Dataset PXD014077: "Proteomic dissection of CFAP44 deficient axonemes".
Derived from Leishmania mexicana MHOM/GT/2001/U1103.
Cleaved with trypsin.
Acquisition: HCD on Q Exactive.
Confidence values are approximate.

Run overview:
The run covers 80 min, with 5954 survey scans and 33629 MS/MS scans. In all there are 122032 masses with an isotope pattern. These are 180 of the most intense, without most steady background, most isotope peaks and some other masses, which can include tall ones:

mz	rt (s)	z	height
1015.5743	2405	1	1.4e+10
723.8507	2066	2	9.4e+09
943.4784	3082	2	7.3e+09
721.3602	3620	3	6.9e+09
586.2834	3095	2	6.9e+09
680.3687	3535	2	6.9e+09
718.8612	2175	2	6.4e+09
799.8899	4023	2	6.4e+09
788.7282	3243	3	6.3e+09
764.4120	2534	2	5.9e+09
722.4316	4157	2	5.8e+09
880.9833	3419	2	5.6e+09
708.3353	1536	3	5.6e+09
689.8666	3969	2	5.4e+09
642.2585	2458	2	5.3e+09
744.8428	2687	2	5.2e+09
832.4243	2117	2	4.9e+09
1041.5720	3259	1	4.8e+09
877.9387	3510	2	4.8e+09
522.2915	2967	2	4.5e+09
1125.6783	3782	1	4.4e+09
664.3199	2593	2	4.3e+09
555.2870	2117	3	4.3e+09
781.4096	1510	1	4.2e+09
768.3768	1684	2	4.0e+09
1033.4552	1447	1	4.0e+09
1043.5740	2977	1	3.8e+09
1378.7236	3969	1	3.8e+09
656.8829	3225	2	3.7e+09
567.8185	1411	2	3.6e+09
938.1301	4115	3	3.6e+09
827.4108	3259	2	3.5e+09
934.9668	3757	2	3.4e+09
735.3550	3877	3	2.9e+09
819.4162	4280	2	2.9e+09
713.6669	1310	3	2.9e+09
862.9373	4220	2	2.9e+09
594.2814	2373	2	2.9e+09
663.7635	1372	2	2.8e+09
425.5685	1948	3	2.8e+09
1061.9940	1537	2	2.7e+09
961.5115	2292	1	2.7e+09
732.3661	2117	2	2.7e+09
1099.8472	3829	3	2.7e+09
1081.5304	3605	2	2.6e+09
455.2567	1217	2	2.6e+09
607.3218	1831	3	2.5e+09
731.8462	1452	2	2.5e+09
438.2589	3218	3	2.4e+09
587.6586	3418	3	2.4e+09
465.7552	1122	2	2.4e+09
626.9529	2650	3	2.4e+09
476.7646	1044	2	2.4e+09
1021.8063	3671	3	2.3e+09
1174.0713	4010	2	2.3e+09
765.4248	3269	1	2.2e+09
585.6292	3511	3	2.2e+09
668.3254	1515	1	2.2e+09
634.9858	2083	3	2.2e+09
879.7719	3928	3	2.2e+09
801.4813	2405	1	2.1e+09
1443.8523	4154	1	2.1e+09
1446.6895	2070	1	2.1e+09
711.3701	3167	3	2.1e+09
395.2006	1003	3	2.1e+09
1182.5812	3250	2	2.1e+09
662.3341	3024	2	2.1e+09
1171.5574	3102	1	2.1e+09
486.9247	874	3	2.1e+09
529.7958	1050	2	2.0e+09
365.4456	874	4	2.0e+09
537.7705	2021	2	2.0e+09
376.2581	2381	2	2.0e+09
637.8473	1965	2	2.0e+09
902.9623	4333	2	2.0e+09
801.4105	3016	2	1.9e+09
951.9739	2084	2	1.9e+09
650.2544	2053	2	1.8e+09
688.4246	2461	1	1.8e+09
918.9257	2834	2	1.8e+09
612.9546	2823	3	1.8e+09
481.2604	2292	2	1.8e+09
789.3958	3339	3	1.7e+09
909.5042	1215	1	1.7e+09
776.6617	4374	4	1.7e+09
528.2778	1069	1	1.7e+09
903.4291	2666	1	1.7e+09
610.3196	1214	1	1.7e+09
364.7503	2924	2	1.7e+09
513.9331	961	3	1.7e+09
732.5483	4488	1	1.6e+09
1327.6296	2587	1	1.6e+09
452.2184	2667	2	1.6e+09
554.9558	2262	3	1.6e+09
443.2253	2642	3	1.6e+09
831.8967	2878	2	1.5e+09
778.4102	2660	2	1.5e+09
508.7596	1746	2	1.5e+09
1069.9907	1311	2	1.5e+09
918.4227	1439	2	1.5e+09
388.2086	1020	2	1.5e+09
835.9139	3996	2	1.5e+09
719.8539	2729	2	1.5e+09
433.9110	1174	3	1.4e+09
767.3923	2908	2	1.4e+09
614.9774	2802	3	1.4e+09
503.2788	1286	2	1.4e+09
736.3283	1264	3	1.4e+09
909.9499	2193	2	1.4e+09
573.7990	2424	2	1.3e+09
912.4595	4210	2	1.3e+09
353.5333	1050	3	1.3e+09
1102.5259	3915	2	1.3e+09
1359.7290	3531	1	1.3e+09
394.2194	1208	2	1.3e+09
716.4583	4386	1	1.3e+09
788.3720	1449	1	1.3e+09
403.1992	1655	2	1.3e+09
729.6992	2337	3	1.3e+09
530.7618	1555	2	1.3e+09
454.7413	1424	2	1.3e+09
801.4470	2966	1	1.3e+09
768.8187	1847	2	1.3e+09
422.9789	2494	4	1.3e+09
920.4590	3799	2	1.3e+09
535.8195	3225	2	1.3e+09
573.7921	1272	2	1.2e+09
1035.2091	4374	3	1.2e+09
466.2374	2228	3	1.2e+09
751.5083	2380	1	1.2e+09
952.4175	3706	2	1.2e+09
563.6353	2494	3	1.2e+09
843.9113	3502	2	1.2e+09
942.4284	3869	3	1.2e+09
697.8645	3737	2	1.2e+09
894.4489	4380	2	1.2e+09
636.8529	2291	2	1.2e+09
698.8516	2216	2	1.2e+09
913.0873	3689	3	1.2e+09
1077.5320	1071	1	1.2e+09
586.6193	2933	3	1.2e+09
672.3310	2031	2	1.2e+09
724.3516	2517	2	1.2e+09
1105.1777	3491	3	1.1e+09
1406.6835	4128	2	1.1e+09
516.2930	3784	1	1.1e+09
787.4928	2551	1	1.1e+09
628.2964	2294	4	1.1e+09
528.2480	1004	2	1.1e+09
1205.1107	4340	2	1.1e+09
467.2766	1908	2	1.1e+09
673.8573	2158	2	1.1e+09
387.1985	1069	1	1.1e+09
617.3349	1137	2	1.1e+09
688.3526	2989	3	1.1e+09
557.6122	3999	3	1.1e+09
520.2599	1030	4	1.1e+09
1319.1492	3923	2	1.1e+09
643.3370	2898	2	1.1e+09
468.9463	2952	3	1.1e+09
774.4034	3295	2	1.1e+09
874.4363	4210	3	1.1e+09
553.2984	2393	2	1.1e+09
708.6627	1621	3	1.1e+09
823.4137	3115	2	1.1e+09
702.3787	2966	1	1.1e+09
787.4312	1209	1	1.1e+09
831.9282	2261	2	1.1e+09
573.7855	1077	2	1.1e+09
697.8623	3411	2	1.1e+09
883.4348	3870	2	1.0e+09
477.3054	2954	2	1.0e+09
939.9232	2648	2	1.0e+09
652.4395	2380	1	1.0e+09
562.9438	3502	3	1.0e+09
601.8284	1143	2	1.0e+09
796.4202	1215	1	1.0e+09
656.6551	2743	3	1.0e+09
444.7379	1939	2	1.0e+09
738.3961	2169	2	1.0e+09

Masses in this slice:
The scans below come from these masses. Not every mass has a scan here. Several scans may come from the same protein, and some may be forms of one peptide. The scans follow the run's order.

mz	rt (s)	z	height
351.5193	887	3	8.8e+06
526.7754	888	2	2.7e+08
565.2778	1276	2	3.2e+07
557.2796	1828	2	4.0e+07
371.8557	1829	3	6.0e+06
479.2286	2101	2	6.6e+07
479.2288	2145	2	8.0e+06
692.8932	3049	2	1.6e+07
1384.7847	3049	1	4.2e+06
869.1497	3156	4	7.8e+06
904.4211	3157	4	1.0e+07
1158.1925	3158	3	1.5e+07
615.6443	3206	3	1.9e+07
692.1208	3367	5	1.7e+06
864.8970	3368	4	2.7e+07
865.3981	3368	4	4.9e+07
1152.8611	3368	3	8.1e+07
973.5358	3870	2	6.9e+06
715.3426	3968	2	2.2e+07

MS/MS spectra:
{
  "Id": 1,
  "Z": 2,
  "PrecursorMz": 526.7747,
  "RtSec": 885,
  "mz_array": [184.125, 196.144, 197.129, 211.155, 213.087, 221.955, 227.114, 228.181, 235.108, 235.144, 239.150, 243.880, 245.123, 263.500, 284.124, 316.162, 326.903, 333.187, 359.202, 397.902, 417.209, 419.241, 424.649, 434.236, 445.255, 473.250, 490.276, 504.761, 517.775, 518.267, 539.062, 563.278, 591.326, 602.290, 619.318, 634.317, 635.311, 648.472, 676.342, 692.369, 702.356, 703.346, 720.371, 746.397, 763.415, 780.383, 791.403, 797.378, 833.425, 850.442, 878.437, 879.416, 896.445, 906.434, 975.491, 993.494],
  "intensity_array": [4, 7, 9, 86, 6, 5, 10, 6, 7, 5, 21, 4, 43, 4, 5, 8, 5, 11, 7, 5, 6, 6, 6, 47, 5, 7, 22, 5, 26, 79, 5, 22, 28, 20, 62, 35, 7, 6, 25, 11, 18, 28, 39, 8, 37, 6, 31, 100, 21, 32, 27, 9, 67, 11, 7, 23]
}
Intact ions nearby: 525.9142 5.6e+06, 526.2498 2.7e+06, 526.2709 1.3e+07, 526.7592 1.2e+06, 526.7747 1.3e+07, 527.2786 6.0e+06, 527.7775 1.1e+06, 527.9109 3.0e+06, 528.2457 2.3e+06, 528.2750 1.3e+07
Fragment matches: 333.187 [y3 +ASR] | 434.236 [y4 +T] | 563.278 [y5 +E] | 634.317 [y6 +A] | 797.378 [y7 +Y] | 896.445 [y8 +V] | 419.241 [b3 +RVY] | 490.276 [b4 +A] | 619.318 [b5 +E] | 720.371 [b6 +T] | 791.403 [b7 +A] | 878.437 [b8 +S] | 245.123 [y2-NH3] | 316.162 [y3-NH3] | 417.209 [y4-NH3] | 879.416 [y8-NH3] | 239.150 [b2-NH3] | 473.250 [b4-NH3] | 602.290 [b5-NH3] | 702.356 [b6-H2O] | 703.346 [b6-NH3] | 228.181 [a2] | 591.326 [a5] | 692.369 [a6] | 850.442 [a8] | 517.775 [prec-H2O++] | 518.267 [prec-NH3++] | 235.108 [YA internal]
Leading candidate: RVYAETASR [highly likely, 90%]

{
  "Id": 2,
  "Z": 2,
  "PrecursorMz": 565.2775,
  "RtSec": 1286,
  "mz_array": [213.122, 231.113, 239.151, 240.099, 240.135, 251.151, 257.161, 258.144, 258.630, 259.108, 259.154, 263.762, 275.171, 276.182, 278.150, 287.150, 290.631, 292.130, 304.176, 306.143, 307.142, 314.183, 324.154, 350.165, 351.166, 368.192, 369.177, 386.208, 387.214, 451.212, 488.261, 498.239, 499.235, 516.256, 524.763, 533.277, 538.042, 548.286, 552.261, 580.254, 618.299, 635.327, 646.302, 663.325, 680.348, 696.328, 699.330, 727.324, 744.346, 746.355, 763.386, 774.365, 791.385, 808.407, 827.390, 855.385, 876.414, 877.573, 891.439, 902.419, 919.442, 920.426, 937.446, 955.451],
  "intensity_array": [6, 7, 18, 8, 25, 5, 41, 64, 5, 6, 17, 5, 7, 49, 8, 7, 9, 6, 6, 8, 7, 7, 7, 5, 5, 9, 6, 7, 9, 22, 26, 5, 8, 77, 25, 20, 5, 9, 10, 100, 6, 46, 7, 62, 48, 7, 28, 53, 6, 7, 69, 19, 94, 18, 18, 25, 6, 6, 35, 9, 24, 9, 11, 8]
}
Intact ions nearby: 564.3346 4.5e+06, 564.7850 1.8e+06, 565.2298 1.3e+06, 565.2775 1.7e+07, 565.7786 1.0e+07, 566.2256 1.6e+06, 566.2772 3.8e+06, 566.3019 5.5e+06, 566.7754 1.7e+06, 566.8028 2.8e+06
Fragment matches: 275.171 [y2 +QK] | 304.176 [b2 +RF] | 451.212 [b3 +M[Oxidation]] | 580.254 [b4 +E] | 290.631 [b4++] | 727.324 [b5 +F] | 855.385 [b6 +Q] | 257.161 [y2-H2O] | 258.144 [y2-NH3] | 386.208 [y3-NH3] | 533.277 [y4-NH3] | 287.150 [b2-NH3] | 387.214 [b3-CH4SO] | 516.256 [b4-CH4SO] | 663.325 [b5-CH4SO] | 791.385 [b6-CH4SO] | 919.442 [b7-CH4SO] | 276.182 [a2] | 552.261 [a4] | 699.330 [a5] | 827.390 [a6]
Leading candidate: RFM[Oxidation]EFQQK [almost certain, 99%]

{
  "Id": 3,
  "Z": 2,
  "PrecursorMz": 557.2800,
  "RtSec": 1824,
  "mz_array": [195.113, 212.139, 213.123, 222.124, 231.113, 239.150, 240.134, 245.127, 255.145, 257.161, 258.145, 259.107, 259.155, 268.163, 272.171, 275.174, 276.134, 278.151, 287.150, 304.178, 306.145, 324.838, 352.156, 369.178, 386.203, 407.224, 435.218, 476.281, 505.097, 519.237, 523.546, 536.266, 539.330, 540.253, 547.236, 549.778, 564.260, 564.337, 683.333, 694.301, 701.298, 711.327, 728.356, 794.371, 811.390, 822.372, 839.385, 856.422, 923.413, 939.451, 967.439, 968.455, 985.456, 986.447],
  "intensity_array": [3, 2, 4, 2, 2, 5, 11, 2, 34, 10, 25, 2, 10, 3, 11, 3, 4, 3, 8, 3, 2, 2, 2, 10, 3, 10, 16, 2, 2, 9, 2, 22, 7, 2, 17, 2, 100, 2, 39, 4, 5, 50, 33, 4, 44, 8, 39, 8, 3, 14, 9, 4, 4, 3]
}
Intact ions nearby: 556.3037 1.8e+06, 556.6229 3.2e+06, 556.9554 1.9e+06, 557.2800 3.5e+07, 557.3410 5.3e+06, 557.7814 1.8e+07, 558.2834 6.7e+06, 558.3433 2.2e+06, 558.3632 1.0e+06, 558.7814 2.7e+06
Compared with scan 2, the neutral mass is about 16.00 Da lighter. The peaks in common include that scan's b2 and y2. Shifted by that mass: that scan's b3 to 435.218, b4 to 564.260, b5 to 711.327, b6 to 839.385.
Fragment matches: 275.174 [y2 +QK] | 304.178 [b2 +RF] | 435.218 [b3 +M] | 564.260 [b4 +E] | 711.327 [b5 +F] | 839.385 [b6 +Q] | 967.439 [b7 +Q] | 257.161 [y2-H2O] | 258.145 [y2-NH3] | 386.203 [y3-NH3] | 939.451 [y7-H2O] | 287.150 [b2-NH3] | 547.236 [b4-NH3] | 694.301 [b5-NH3] | 822.372 [b6-NH3] | 407.224 [a3] | 536.266 [a4] | 683.333 [a5] | 811.390 [a6] | 276.134 [FQ internal]
Leading candidate: RFMEFQQK [almost certain, 99%]

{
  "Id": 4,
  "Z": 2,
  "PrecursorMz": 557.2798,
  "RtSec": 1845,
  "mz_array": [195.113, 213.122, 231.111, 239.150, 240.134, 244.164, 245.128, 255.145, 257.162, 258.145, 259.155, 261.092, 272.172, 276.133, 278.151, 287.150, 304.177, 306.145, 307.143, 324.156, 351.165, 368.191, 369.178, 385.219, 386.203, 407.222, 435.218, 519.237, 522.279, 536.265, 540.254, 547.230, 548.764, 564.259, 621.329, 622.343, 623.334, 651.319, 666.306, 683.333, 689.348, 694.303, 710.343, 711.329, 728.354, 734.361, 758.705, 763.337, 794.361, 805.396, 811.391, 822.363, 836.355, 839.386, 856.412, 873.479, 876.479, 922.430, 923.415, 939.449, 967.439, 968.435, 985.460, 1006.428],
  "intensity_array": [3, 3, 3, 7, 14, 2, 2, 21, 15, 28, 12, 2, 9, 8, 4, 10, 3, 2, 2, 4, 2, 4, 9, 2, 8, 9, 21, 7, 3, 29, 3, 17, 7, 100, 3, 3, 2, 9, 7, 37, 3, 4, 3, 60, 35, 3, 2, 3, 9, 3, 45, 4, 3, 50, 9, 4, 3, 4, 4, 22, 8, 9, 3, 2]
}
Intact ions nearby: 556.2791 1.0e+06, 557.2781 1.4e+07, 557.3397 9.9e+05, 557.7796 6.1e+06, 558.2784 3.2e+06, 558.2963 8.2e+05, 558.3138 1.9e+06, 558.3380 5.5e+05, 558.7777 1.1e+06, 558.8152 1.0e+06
The same precursor as scan 3 and at about the same time. Recurring here: that scan's b2, b3, b4, b5, b6 and b7.
Fragment matches: 304.177 [b2 +RF] | 435.218 [b3 +M] | 564.259 [b4 +E] | 711.329 [b5 +F] | 839.386 [b6 +Q] | 967.439 [b7 +Q] | 257.162 [y2-H2O] | 258.145 [y2-NH3] | 385.219 [y3-H2O] | 386.203 [y3-NH3] | 287.150 [b2-NH3] | 547.230 [b4-NH3] | 694.303 [b5-NH3] | 822.363 [b6-NH3] | 407.222 [a3] | 536.265 [a4] | 683.333 [a5] | 811.391 [a6] | 939.449 [a7] | 548.764 [prec-NH3++] | 261.092 [ME internal] | 276.133 [FQ internal] | 968.435 [b7 13C]
Leading candidate: RFMEFQQK [almost certain, 99%]

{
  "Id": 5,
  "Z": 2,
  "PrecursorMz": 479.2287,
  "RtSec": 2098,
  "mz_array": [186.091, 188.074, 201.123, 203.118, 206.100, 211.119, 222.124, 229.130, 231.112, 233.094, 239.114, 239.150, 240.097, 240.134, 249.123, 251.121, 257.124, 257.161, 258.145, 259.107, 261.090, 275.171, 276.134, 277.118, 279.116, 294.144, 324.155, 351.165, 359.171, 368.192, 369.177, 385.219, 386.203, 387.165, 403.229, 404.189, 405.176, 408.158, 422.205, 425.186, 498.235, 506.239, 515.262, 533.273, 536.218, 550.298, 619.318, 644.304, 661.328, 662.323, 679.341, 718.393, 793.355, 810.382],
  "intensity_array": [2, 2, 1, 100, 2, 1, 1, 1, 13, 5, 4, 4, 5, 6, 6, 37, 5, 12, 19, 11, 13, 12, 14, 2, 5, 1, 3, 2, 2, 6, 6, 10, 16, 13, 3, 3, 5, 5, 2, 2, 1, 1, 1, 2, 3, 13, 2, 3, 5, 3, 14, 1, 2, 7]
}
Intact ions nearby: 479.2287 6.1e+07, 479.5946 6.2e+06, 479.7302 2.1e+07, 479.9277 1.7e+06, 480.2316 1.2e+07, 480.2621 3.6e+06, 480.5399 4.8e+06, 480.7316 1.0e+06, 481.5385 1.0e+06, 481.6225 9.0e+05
Against scan 3, this peptide measures about 156.10 Da lighter. The peaks in common include that scan's y2. Shifted by that mass: that scan's b3 to 279.116 (b2 here), b4 to 408.158 (b3 here).
Fragment matches: 275.171 [y2 +QK] | 403.229 [y3 +Q] | 550.298 [y4 +F] | 679.341 [y5 +E] | 810.382 [y6 +M] | 279.116 [b2 +FM] | 408.158 [b3 +E] | 257.161 [y2-H2O] | 258.145 [y2-NH3] | 385.219 [y3-H2O] | 386.203 [y3-NH3] | 533.273 [y4-NH3] | 661.328 [y5-H2O] | 793.355 [y6-NH3] | 251.121 [a2] | 387.165 [EFQ-H2O internal] | 404.189 [FQQ internal] | 405.176 [EFQ internal] | 536.218 [MEFQ internal]
Leading candidate: FMEFQQK [almost certain, 99%]

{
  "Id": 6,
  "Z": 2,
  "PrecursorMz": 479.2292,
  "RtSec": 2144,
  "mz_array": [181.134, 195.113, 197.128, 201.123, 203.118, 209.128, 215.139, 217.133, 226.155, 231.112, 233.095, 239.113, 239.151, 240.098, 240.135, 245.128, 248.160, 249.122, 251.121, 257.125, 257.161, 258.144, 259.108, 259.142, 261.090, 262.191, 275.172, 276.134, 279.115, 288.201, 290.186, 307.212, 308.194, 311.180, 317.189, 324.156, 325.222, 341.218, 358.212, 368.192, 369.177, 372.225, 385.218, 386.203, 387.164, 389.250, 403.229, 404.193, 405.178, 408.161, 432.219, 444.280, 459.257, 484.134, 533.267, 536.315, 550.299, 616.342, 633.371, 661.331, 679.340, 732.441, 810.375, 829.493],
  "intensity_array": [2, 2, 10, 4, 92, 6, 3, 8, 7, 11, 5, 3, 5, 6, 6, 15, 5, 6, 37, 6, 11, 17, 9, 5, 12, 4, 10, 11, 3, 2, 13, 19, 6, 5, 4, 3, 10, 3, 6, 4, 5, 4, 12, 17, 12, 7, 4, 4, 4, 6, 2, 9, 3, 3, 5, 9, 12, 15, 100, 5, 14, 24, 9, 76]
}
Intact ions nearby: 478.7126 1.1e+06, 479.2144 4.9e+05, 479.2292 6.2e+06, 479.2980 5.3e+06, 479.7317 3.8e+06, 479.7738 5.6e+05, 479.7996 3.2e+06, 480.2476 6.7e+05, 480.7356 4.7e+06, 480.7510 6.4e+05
The same precursor as scan 5. Recurring here: scan 5's b2, b3, y2, y3, y4, y5 and y6.
Fragment matches: 275.172 [y2 +QK] | 403.229 [y3 +Q] | 550.299 [y4 +F] | 679.340 [y5 +E] | 810.375 [y6 +M] | 279.115 [b2 +FM] | 408.161 [b3 +E] | 257.161 [y2-H2O] | 258.144 [y2-NH3] | 385.218 [y3-H2O] | 386.203 [y3-NH3] | 533.267 [y4-NH3] | 661.331 [y5-H2O] | 251.121 [a2]
Leading candidate: FMEFQQK [almost certain, 99%]
Apparently also in the isolation window: KPVPFLTR [z=2] - 226.155 [b2] | 325.222 [b3] | 389.250 [y3] | 536.315 [y4] | 633.371 [y5] | 732.441 [y6] | 829.493 [y7]

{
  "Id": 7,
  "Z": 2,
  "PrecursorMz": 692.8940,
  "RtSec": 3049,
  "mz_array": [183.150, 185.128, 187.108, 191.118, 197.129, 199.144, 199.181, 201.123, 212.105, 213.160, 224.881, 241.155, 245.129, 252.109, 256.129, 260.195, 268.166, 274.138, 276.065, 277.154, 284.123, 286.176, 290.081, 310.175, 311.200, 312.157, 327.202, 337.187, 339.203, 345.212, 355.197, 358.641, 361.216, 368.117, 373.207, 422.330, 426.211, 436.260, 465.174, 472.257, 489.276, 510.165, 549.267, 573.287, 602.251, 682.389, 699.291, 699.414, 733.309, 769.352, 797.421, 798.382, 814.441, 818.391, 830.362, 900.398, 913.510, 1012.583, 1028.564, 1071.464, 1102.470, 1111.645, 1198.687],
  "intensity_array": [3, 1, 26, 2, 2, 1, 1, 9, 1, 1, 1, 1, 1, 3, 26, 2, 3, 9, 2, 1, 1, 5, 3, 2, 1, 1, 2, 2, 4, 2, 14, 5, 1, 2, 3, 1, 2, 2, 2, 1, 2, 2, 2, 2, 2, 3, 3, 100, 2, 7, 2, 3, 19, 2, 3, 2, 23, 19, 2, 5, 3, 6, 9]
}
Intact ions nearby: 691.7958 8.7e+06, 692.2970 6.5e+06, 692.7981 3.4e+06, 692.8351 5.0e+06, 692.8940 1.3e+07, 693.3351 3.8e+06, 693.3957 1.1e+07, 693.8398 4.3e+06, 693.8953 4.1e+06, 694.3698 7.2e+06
Fragment matches: 361.216 [y3 +SVR] | 489.276 [y4 +Q] | 699.414 [y6 +PI] | 814.441 [y7 +D] | 913.510 [y8 +V] | 1012.583 [y9 +V] | 1111.645 [y10 +V] | 1198.687 [y11 +S] | 187.108 [b2 +SV] | 274.138 [b3 +S] | 373.207 [b4 +V] | 472.257 [y4-NH3] | 682.389 [y6-NH3] | 797.421 [y7-NH3] | 256.129 [b3-H2O] | 355.197 [b4-H2O] | 345.212 [a4] | 199.144 [VV internal] | 268.166 [VSV-H2O internal] | 286.176 [VSV internal] | 312.157 [VDP internal] | 339.203 [PIQ internal]
Leading candidate: SVSVVVDPIQSVR [almost certain, 99%]
Apparently also in the isolation window: SIIGNMGYC[Carbamidomethyl]ELK [z=2] - 201.123 [b2] | 260.195 [y2] | 549.267 [y4] | 769.352 [y6] | 900.398 [y7] | 1071.464 [y9]

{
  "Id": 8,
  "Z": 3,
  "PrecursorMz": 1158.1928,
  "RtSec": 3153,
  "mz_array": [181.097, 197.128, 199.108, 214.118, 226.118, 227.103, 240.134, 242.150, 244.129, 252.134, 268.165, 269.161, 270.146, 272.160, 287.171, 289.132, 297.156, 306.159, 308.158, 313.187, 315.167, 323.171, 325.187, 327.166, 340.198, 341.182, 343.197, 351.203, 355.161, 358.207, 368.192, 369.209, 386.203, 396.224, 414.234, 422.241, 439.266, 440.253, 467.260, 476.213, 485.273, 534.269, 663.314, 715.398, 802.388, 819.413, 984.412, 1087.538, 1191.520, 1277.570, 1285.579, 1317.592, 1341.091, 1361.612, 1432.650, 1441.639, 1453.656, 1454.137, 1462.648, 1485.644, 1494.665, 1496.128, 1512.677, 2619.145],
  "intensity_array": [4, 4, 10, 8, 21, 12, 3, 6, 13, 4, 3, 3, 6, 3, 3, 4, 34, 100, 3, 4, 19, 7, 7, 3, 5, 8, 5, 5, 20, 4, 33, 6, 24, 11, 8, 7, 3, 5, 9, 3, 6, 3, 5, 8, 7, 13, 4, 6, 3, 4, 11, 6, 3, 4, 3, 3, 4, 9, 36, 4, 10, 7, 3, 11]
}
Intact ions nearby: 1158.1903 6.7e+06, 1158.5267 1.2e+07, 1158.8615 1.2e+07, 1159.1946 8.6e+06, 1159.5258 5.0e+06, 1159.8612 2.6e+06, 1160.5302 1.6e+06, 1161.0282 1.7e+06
Fragment matches: 306.159 [y2 +MR] | 534.269 [y4 +LD] | 663.314 [y5 +E] | 819.413 [y6 +R] | 1494.665 [y25++] | 214.118 [b3 +AAA] | 315.167 [b4 +T] | 386.203 [b5 +A] | 485.273 [b6 +V] | 289.132 [y2-NH3] | 802.388 [y6-NH3] | 1361.612 [y11-NH3] | 984.412 [y16-NH3++] | 1462.648 [y25-CH4SO++] | 1485.644 [y25-H2O++] | 297.156 [b4-H2O] | 368.192 [b5-H2O] | 467.260 [b6-H2O] | 287.171 [a4] | 358.207 [a5] | 181.097 [PT-H2O internal] | 197.128 [VP internal] | 199.108 [PT internal] | 226.118 [QP internal] | 227.103 [PE internal] | 244.129 [AAT internal] | 268.165 [AVP internal] | 272.160 [TAV internal] | 327.166 [QPT internal] | 343.197 [ATAV internal] | 355.161 [PEQ internal] | 476.213 [PTYN internal]
Leading candidate: AAATAVPEQPTYNSSAAM[Oxidation]WMTTNQDRELDMR [about even, 60%]; alternatively AAATAVPEQPTYNSSAAMWM[Oxidation]TTNQDRELDMR [less likely, 25%]
Positional isomers that this scan does not fully resolve.

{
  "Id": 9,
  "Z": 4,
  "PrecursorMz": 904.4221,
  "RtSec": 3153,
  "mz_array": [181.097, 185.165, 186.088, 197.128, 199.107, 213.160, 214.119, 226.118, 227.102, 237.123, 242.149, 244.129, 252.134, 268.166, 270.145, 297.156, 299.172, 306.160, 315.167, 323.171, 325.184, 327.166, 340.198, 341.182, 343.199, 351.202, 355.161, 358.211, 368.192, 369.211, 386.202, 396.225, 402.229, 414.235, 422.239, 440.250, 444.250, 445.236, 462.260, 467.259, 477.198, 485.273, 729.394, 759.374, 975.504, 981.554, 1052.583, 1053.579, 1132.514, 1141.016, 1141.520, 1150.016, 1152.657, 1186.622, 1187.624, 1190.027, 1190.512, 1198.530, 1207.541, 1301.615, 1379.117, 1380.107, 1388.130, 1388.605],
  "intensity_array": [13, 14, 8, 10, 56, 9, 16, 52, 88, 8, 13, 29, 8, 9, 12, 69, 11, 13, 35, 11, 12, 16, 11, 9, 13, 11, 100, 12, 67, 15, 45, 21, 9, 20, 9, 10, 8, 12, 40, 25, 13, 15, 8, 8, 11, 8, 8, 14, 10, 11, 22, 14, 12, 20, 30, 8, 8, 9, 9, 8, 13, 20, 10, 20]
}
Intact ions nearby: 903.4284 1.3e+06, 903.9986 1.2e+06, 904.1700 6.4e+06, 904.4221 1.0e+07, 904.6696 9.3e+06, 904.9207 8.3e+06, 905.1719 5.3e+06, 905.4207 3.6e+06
Fragment matches: 462.260 [y3 +MRR] | 975.504 [y7] | 1150.016 [y19++] | 1207.541 [y20++ +N[Deamidated]] | 1388.130 [y23++ +PTY] | 214.119 [b3 +AAA] | 315.167 [b4 +T] | 386.202 [b5 +A] | 485.273 [b6 +V] | 444.250 [y3-H2O] | 445.236 [y3-NH3] | 759.374 [y12-NH3++] | 1141.016 [y19-H2O++] | 1141.520 [y19-NH3++] | 1198.530 [y20-H2O++] | 1379.117 [y23-H2O++] | 297.156 [b4-H2O] | 368.192 [b5-H2O] | 467.259 [b6-H2O] | 358.211 [a5] | 226.118 [AAT-H2O internal] | 244.129 [AAT internal] | 268.166 [AVP internal] | 327.166 [QPT internal] | 343.199 [ATAV internal] | 355.161 [PEQ internal] | 369.211 [TAVP internal] | 477.198 [PTYN[Deamidated] internal]
Leading candidate: AAATAVPEQPTYN[Deamidated]SSAAMWMTTNQDRELDMRR as its M+1 isotope [more likely than not, 65%]; alternatively AAATAVPEQPTYNSSAAMWMTTNQDRELDMRR as its M+2 isotope [less likely, 20%]
Deamidation and a 13C precursor both add about 1 Da.

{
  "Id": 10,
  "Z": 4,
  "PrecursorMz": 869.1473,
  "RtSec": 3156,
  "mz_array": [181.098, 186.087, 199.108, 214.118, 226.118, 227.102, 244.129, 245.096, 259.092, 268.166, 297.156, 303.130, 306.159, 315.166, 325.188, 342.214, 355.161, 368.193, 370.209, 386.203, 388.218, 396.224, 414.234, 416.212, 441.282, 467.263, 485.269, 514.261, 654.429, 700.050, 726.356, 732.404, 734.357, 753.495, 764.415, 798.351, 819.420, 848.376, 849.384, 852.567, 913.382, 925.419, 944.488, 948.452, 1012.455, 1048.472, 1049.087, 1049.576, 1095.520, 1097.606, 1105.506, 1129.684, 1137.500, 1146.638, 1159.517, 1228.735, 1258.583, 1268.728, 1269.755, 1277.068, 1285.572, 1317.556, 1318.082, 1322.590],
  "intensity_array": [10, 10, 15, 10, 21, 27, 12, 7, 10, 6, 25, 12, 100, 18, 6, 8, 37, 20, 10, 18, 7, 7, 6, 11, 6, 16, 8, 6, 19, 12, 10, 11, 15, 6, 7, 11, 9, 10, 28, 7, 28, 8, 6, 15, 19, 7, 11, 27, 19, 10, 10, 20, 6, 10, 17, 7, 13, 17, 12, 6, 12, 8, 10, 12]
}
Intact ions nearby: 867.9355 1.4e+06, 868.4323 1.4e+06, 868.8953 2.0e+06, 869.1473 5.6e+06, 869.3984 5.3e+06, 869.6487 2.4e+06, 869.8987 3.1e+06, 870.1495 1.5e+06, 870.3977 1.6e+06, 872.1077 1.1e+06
Fragment matches: 306.159 [y2 +MR] | 819.420 [y6] | 848.376 [y13++] | 1317.556 [y22++] | 214.118 [b3 +AAA] | 315.166 [b4 +T] | 386.203 [b5 +A] | 485.269 [b6 +V] | 1159.517 [y9-NH3] | 913.382 [y14-NH3++] | 1285.572 [y22-CH4SO++] | 297.156 [b4-H2O] | 368.193 [b5-H2O] | 467.263 [b6-H2O] | 226.118 [AAT-H2O internal] | 244.129 [AAT internal] | 268.166 [AVP internal] | 355.161 [PEQ internal] | 514.261 [DREL internal]
Leading candidate: AAATAVPEQPTYNSSAAM[Oxidation]WMTTNQDRELDMR as its M+1 isotope [more likely than not, 80%]; alternatively AAATAVPEQPTYN[Deamidated]SSAAM[Oxidation]WMTTNQDRELDMR [less likely, 5%]
Deamidation and a 13C precursor both add about 1 Da.

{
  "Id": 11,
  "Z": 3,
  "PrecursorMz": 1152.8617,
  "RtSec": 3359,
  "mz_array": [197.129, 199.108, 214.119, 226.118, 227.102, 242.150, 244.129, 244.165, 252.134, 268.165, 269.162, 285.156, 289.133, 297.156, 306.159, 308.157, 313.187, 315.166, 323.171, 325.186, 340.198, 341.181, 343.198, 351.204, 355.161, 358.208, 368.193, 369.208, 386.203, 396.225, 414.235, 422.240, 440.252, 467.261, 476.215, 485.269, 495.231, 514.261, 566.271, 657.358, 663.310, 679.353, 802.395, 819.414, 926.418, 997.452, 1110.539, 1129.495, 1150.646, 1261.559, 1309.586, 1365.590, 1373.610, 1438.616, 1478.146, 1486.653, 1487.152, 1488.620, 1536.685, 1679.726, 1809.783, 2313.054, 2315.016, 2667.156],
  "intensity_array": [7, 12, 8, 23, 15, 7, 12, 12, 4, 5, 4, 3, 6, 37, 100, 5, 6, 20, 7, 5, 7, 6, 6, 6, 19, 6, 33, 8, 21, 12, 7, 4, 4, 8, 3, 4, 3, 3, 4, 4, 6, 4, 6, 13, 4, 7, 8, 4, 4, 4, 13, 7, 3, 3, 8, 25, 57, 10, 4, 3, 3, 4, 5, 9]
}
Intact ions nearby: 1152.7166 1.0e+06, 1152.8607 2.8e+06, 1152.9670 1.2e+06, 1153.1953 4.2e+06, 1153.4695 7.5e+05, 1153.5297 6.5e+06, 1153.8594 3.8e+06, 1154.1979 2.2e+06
Fragment matches: 306.159 [y2 +MR] | 663.310 [y5 +ELD] | 819.414 [y6 +R] | 1309.586 [y22++] | 1373.610 [y23++ +Q] | 1486.653 [y25++ +PE] | 214.119 [b3 +AAA] | 315.166 [b4 +T] | 386.203 [b5 +A] | 485.269 [b6 +V] | 289.133 [y2-NH3] | 802.395 [y6-NH3] | 1809.783 [y14-NH3] | 1478.146 [y25-NH3++] | 297.156 [b4-H2O] | 368.193 [b5-H2O] | 467.261 [b6-H2O] | 358.208 [a5] | 197.129 [VP internal] | 199.108 [PT internal] | 226.118 [QP internal] | 227.102 [PE internal] | 244.129 [AAT internal] | 268.165 [AVP internal] | 343.198 [ATAV internal] | 355.161 [PEQ internal] | 476.215 [PTYN internal] | 514.261 [DREL internal] | 1487.152 [y25++ 13C]
Leading candidate: AAATAVPEQPTYNSSAAMWMTTNQDRELDMR [highly likely, 90%]

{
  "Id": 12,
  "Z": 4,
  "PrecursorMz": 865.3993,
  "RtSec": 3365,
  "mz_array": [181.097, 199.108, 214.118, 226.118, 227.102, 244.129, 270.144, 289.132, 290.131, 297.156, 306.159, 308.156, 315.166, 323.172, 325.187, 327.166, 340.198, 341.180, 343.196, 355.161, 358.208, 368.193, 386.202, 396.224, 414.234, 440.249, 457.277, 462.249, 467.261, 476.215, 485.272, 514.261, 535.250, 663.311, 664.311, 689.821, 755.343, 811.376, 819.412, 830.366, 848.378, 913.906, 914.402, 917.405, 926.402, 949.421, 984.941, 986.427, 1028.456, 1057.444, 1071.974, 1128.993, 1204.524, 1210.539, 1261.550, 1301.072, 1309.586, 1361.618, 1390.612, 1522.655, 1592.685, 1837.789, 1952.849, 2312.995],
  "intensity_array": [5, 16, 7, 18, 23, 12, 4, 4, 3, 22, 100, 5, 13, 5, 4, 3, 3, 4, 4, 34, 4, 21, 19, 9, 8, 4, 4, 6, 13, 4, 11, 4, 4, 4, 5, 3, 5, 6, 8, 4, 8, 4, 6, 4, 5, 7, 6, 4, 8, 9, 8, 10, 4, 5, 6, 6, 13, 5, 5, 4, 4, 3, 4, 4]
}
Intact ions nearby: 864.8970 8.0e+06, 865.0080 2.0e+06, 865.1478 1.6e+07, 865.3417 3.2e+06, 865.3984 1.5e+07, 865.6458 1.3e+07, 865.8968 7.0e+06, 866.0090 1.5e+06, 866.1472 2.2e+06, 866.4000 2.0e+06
Fragment matches: 306.159 [y2 +MR] | 663.311 [y5 +ELD] | 819.412 [y6 +R] | 689.821 [y11++] | 755.343 [y12++ +M] | 848.378 [y13++ +W] | 913.906 [y14++ +M] | 949.421 [y15++ +A] | 984.941 [y16++ +A] | 1028.456 [y17++ +S] | 1071.974 [y18++ +S] | 1128.993 [y19++ +N] | 1210.539 [y20++ +Y] | 1309.586 [y22++ +PT] | 214.118 [b3 +AAA] | 315.166 [b4 +T] | 386.202 [b5 +A] | 485.272 [b6 +V] | 289.132 [y2-NH3] | 917.405 [y7-NH3] | 1361.618 [y11-NH3] | 1301.072 [y22-NH3++] | 297.156 [b4-H2O] | 368.193 [b5-H2O] | 467.261 [b6-H2O] | 358.208 [a5] | 457.277 [a6] | 181.097 [PT-H2O internal] | 199.108 [PT internal] | 226.118 [QP internal] | 227.102 [PE internal] | 244.129 [AAT internal] | 327.166 [QPT internal] | 343.196 [ATAV internal] | 355.161 [PEQ internal] | 476.215 [PTYN internal] | 514.261 [DREL internal] | 664.311 [y5 13C] | 914.402 [y14++ 13C]
Leading candidate: AAATAVPEQPTYNSSAAMWMTTNQDRELDMR as its M+2 isotope [almost certain, 98%]

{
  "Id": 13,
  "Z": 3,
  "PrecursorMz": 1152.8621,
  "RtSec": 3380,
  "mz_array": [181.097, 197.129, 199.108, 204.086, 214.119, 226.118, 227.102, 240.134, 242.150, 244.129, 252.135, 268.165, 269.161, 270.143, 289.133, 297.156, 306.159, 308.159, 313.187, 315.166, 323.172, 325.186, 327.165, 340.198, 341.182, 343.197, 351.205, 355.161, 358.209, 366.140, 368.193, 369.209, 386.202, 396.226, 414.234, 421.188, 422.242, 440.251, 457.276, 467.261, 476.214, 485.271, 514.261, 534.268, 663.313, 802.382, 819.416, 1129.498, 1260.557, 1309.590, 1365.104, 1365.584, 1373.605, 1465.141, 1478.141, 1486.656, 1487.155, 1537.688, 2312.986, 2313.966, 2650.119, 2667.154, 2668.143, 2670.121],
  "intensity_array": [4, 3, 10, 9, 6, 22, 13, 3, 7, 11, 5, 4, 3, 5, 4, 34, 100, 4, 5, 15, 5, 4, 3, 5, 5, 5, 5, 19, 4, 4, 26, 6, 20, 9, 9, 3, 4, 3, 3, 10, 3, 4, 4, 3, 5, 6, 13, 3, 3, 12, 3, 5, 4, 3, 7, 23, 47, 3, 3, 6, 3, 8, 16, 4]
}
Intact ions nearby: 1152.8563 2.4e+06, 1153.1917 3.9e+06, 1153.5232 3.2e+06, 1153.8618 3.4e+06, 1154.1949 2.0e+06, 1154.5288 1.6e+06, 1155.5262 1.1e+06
Same precursor as scan 11 and at about the same time. Shared peaks include that scan's b5, b6, y2, y5, y6, y22++, y23++ and y25++.
Fragment matches: 306.159 [y2 +MR] | 421.188 [y3 +D] | 534.268 [y4 +L] | 663.313 [y5 +E] | 819.416 [y6 +R] | 1309.590 [y22++] | 1373.605 [y23++ +Q] | 1486.656 [y25++ +PE] | 214.119 [b3 +AAA] | 315.166 [b4 +T] | 386.202 [b5 +A] | 485.271 [b6 +V] | 289.133 [y2-NH3] | 802.382 [y6-NH3] | 1260.557 [y10-NH3] | 1365.104 [y23-NH3++] | 1478.141 [y25-NH3++] | 297.156 [b4-H2O] | 368.193 [b5-H2O] | 467.261 [b6-H2O] | 358.209 [a5] | 457.276 [a6] | 181.097 [PT-H2O internal] | 197.129 [VP internal] | 199.108 [PT internal] | 226.118 [QP internal] | 227.102 [PE internal] | 244.129 [AAT internal] | 268.165 [AVP internal] | 327.165 [QPT internal] | 343.197 [ATAV internal] | 355.161 [PEQ internal] | 476.214 [PTYN internal] | 514.261 [DREL internal] | 1487.155 [y25++ 13C]
Leading candidate: AAATAVPEQPTYNSSAAMWMTTNQDRELDMR [highly likely, 90%]

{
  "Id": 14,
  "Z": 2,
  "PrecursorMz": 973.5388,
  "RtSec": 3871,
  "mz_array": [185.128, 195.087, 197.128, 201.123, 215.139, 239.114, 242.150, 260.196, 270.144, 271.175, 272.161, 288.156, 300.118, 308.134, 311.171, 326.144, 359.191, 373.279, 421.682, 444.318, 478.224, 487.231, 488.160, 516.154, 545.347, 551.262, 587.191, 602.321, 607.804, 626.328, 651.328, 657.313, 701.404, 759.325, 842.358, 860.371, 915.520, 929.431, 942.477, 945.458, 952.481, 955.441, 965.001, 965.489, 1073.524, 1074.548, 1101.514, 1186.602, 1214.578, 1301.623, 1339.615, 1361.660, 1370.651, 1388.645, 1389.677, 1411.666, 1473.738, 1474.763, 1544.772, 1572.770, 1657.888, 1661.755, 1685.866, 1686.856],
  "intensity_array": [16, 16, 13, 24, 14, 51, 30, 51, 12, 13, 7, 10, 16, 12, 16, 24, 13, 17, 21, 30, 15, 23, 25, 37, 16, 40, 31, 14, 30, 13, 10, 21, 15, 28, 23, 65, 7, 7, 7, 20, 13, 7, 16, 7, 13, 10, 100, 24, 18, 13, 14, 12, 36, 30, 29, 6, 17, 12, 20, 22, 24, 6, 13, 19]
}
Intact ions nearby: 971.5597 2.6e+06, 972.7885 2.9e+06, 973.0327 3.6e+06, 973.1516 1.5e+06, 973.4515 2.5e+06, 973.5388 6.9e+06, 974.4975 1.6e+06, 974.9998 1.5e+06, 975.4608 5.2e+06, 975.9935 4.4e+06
Fragment matches: 260.196 [y2 +LK] | 373.279 [y3 +L] | 444.318 [y4 +A] | 915.520 [y17++] | 759.325 [b7] | 860.371 [b8 +T] | 487.231 [b9++ +I] | 1101.514 [b10 +Q] | 551.262 [b10++] | 1214.578 [b11 +I] | 607.804 [b11++] | 1301.623 [b12 +S] | 651.328 [b12++] | 1388.645 [b13 +S] | 1572.770 [b15 +IA] | 1685.866 [b16 +L] | 326.144 [b3-NH3] | 842.358 [b8-H2O] | 955.441 [b9-H2O] | 478.224 [b9-H2O++] | 1370.651 [b13-H2O] | 1073.524 [a10] | 1186.602 [a11] | 185.128 [IA internal] | 197.128 [TI-H2O internal] | 201.123 [IS internal] | 215.139 [TI internal] | 242.150 [IQ internal] | 270.144 [ISS-H2O internal] | 272.161 [SIA internal] | 288.156 [ISS internal] | 359.191 [SSIA internal] | 1686.856 [b16 13C]
Leading candidate: DARDTAETIQISSIALLK as its M+1 isotope [almost certain, 99%]

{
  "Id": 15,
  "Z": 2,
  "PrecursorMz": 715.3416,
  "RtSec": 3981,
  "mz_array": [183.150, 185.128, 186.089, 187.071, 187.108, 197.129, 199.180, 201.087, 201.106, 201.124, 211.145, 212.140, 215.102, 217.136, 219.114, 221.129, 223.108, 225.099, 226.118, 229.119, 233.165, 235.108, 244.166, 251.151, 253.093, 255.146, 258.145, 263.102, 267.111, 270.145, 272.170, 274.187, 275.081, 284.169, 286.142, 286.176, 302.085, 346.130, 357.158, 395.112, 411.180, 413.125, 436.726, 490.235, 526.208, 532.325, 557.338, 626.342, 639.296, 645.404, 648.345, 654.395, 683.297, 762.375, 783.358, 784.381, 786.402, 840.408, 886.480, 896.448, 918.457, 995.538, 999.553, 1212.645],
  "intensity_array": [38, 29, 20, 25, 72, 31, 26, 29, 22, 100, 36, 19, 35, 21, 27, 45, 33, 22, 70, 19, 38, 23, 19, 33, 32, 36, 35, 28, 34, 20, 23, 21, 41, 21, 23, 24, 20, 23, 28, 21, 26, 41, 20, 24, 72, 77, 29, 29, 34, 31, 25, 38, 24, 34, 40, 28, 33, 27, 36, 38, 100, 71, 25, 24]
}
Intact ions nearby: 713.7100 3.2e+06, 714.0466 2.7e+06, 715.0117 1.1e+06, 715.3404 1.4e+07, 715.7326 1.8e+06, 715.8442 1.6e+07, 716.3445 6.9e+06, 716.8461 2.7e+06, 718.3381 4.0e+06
Fragment matches: no ion series assigned
Leading candidate: not identified

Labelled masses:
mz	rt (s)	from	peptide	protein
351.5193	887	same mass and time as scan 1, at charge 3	RVYAETASR	Uncharacterized protein (E9B2F6)
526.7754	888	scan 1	RVYAETASR	Uncharacterized protein (E9B2F6)
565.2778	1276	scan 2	RFM[Oxidation]EFQQK	Uncharacterized protein (E9B2F6)
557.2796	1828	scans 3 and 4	RFMEFQQK	Uncharacterized protein (E9B2F6)
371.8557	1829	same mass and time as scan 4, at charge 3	RFMEFQQK	Uncharacterized protein (E9B2F6)
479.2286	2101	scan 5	FMEFQQK	Uncharacterized protein (E9B2F6)
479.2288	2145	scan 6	FMEFQQK	Uncharacterized protein (E9B2F6)
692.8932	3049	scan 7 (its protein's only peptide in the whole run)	SVSVVVDPIQSVR	Proteasome regulatory non-ATP-ase subunit 11,putative (E9B4N4) (rests on one peptide)
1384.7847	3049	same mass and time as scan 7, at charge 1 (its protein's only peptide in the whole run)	SVSVVVDPIQSVR	Proteasome regulatory non-ATP-ase subunit 11,putative (E9B4N4) (rests on one peptide)
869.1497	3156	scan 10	AAATAVPEQPTYNSSAAM[Oxidation]WMTTNQDRELDMR as its M+1 isotope (uncertain)	Uncharacterized protein (E9B2F6)
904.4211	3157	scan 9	AAATAVPEQPTYN[Deamidated]SSAAMWMTTNQDRELDMRR as its M+1 isotope (uncertain)	Uncharacterized protein (E9B2F6)
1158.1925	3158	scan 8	AAATAVPEQPTYNSSAAM[Oxidation]WMTTNQDRELDMR (site uncertain)	Uncharacterized protein (E9B2F6)
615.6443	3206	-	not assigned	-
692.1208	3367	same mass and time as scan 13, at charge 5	AAATAVPEQPTYNSSAAMWMTTNQDRELDMR	Uncharacterized protein (E9B2F6)
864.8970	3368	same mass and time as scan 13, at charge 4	AAATAVPEQPTYNSSAAMWMTTNQDRELDMR	Uncharacterized protein (E9B2F6)
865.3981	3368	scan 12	AAATAVPEQPTYNSSAAMWMTTNQDRELDMR as its M+2 isotope	Uncharacterized protein (E9B2F6)
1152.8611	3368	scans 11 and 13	AAATAVPEQPTYNSSAAMWMTTNQDRELDMR	Uncharacterized protein (E9B2F6)
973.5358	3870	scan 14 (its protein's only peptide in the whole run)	DARDTAETIQISSIALLK as its M+1 isotope	Proteasome regulatory non-ATP-ase subunit 11,putative (E9B4N4) (rests on one peptide)
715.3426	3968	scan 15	not assigned	-

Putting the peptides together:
- Scans 1, 2, 3, 4, 5, 6, 8, 9, 10, 11, 12 and 13: 5 peptides of Uncharacterized protein (LMXM_31_0350, E9B2F6). These scans cover residues 407-445 and 452-460 of its 467 residues.
- Scans 7 and 14: 2 peptides of Proteasome regulatory non-ATP-ase subunit 11,putative (LMXM_33_0650, E9B4N4). These scans cover residues 22-39 and 139-151 of its 309 residues.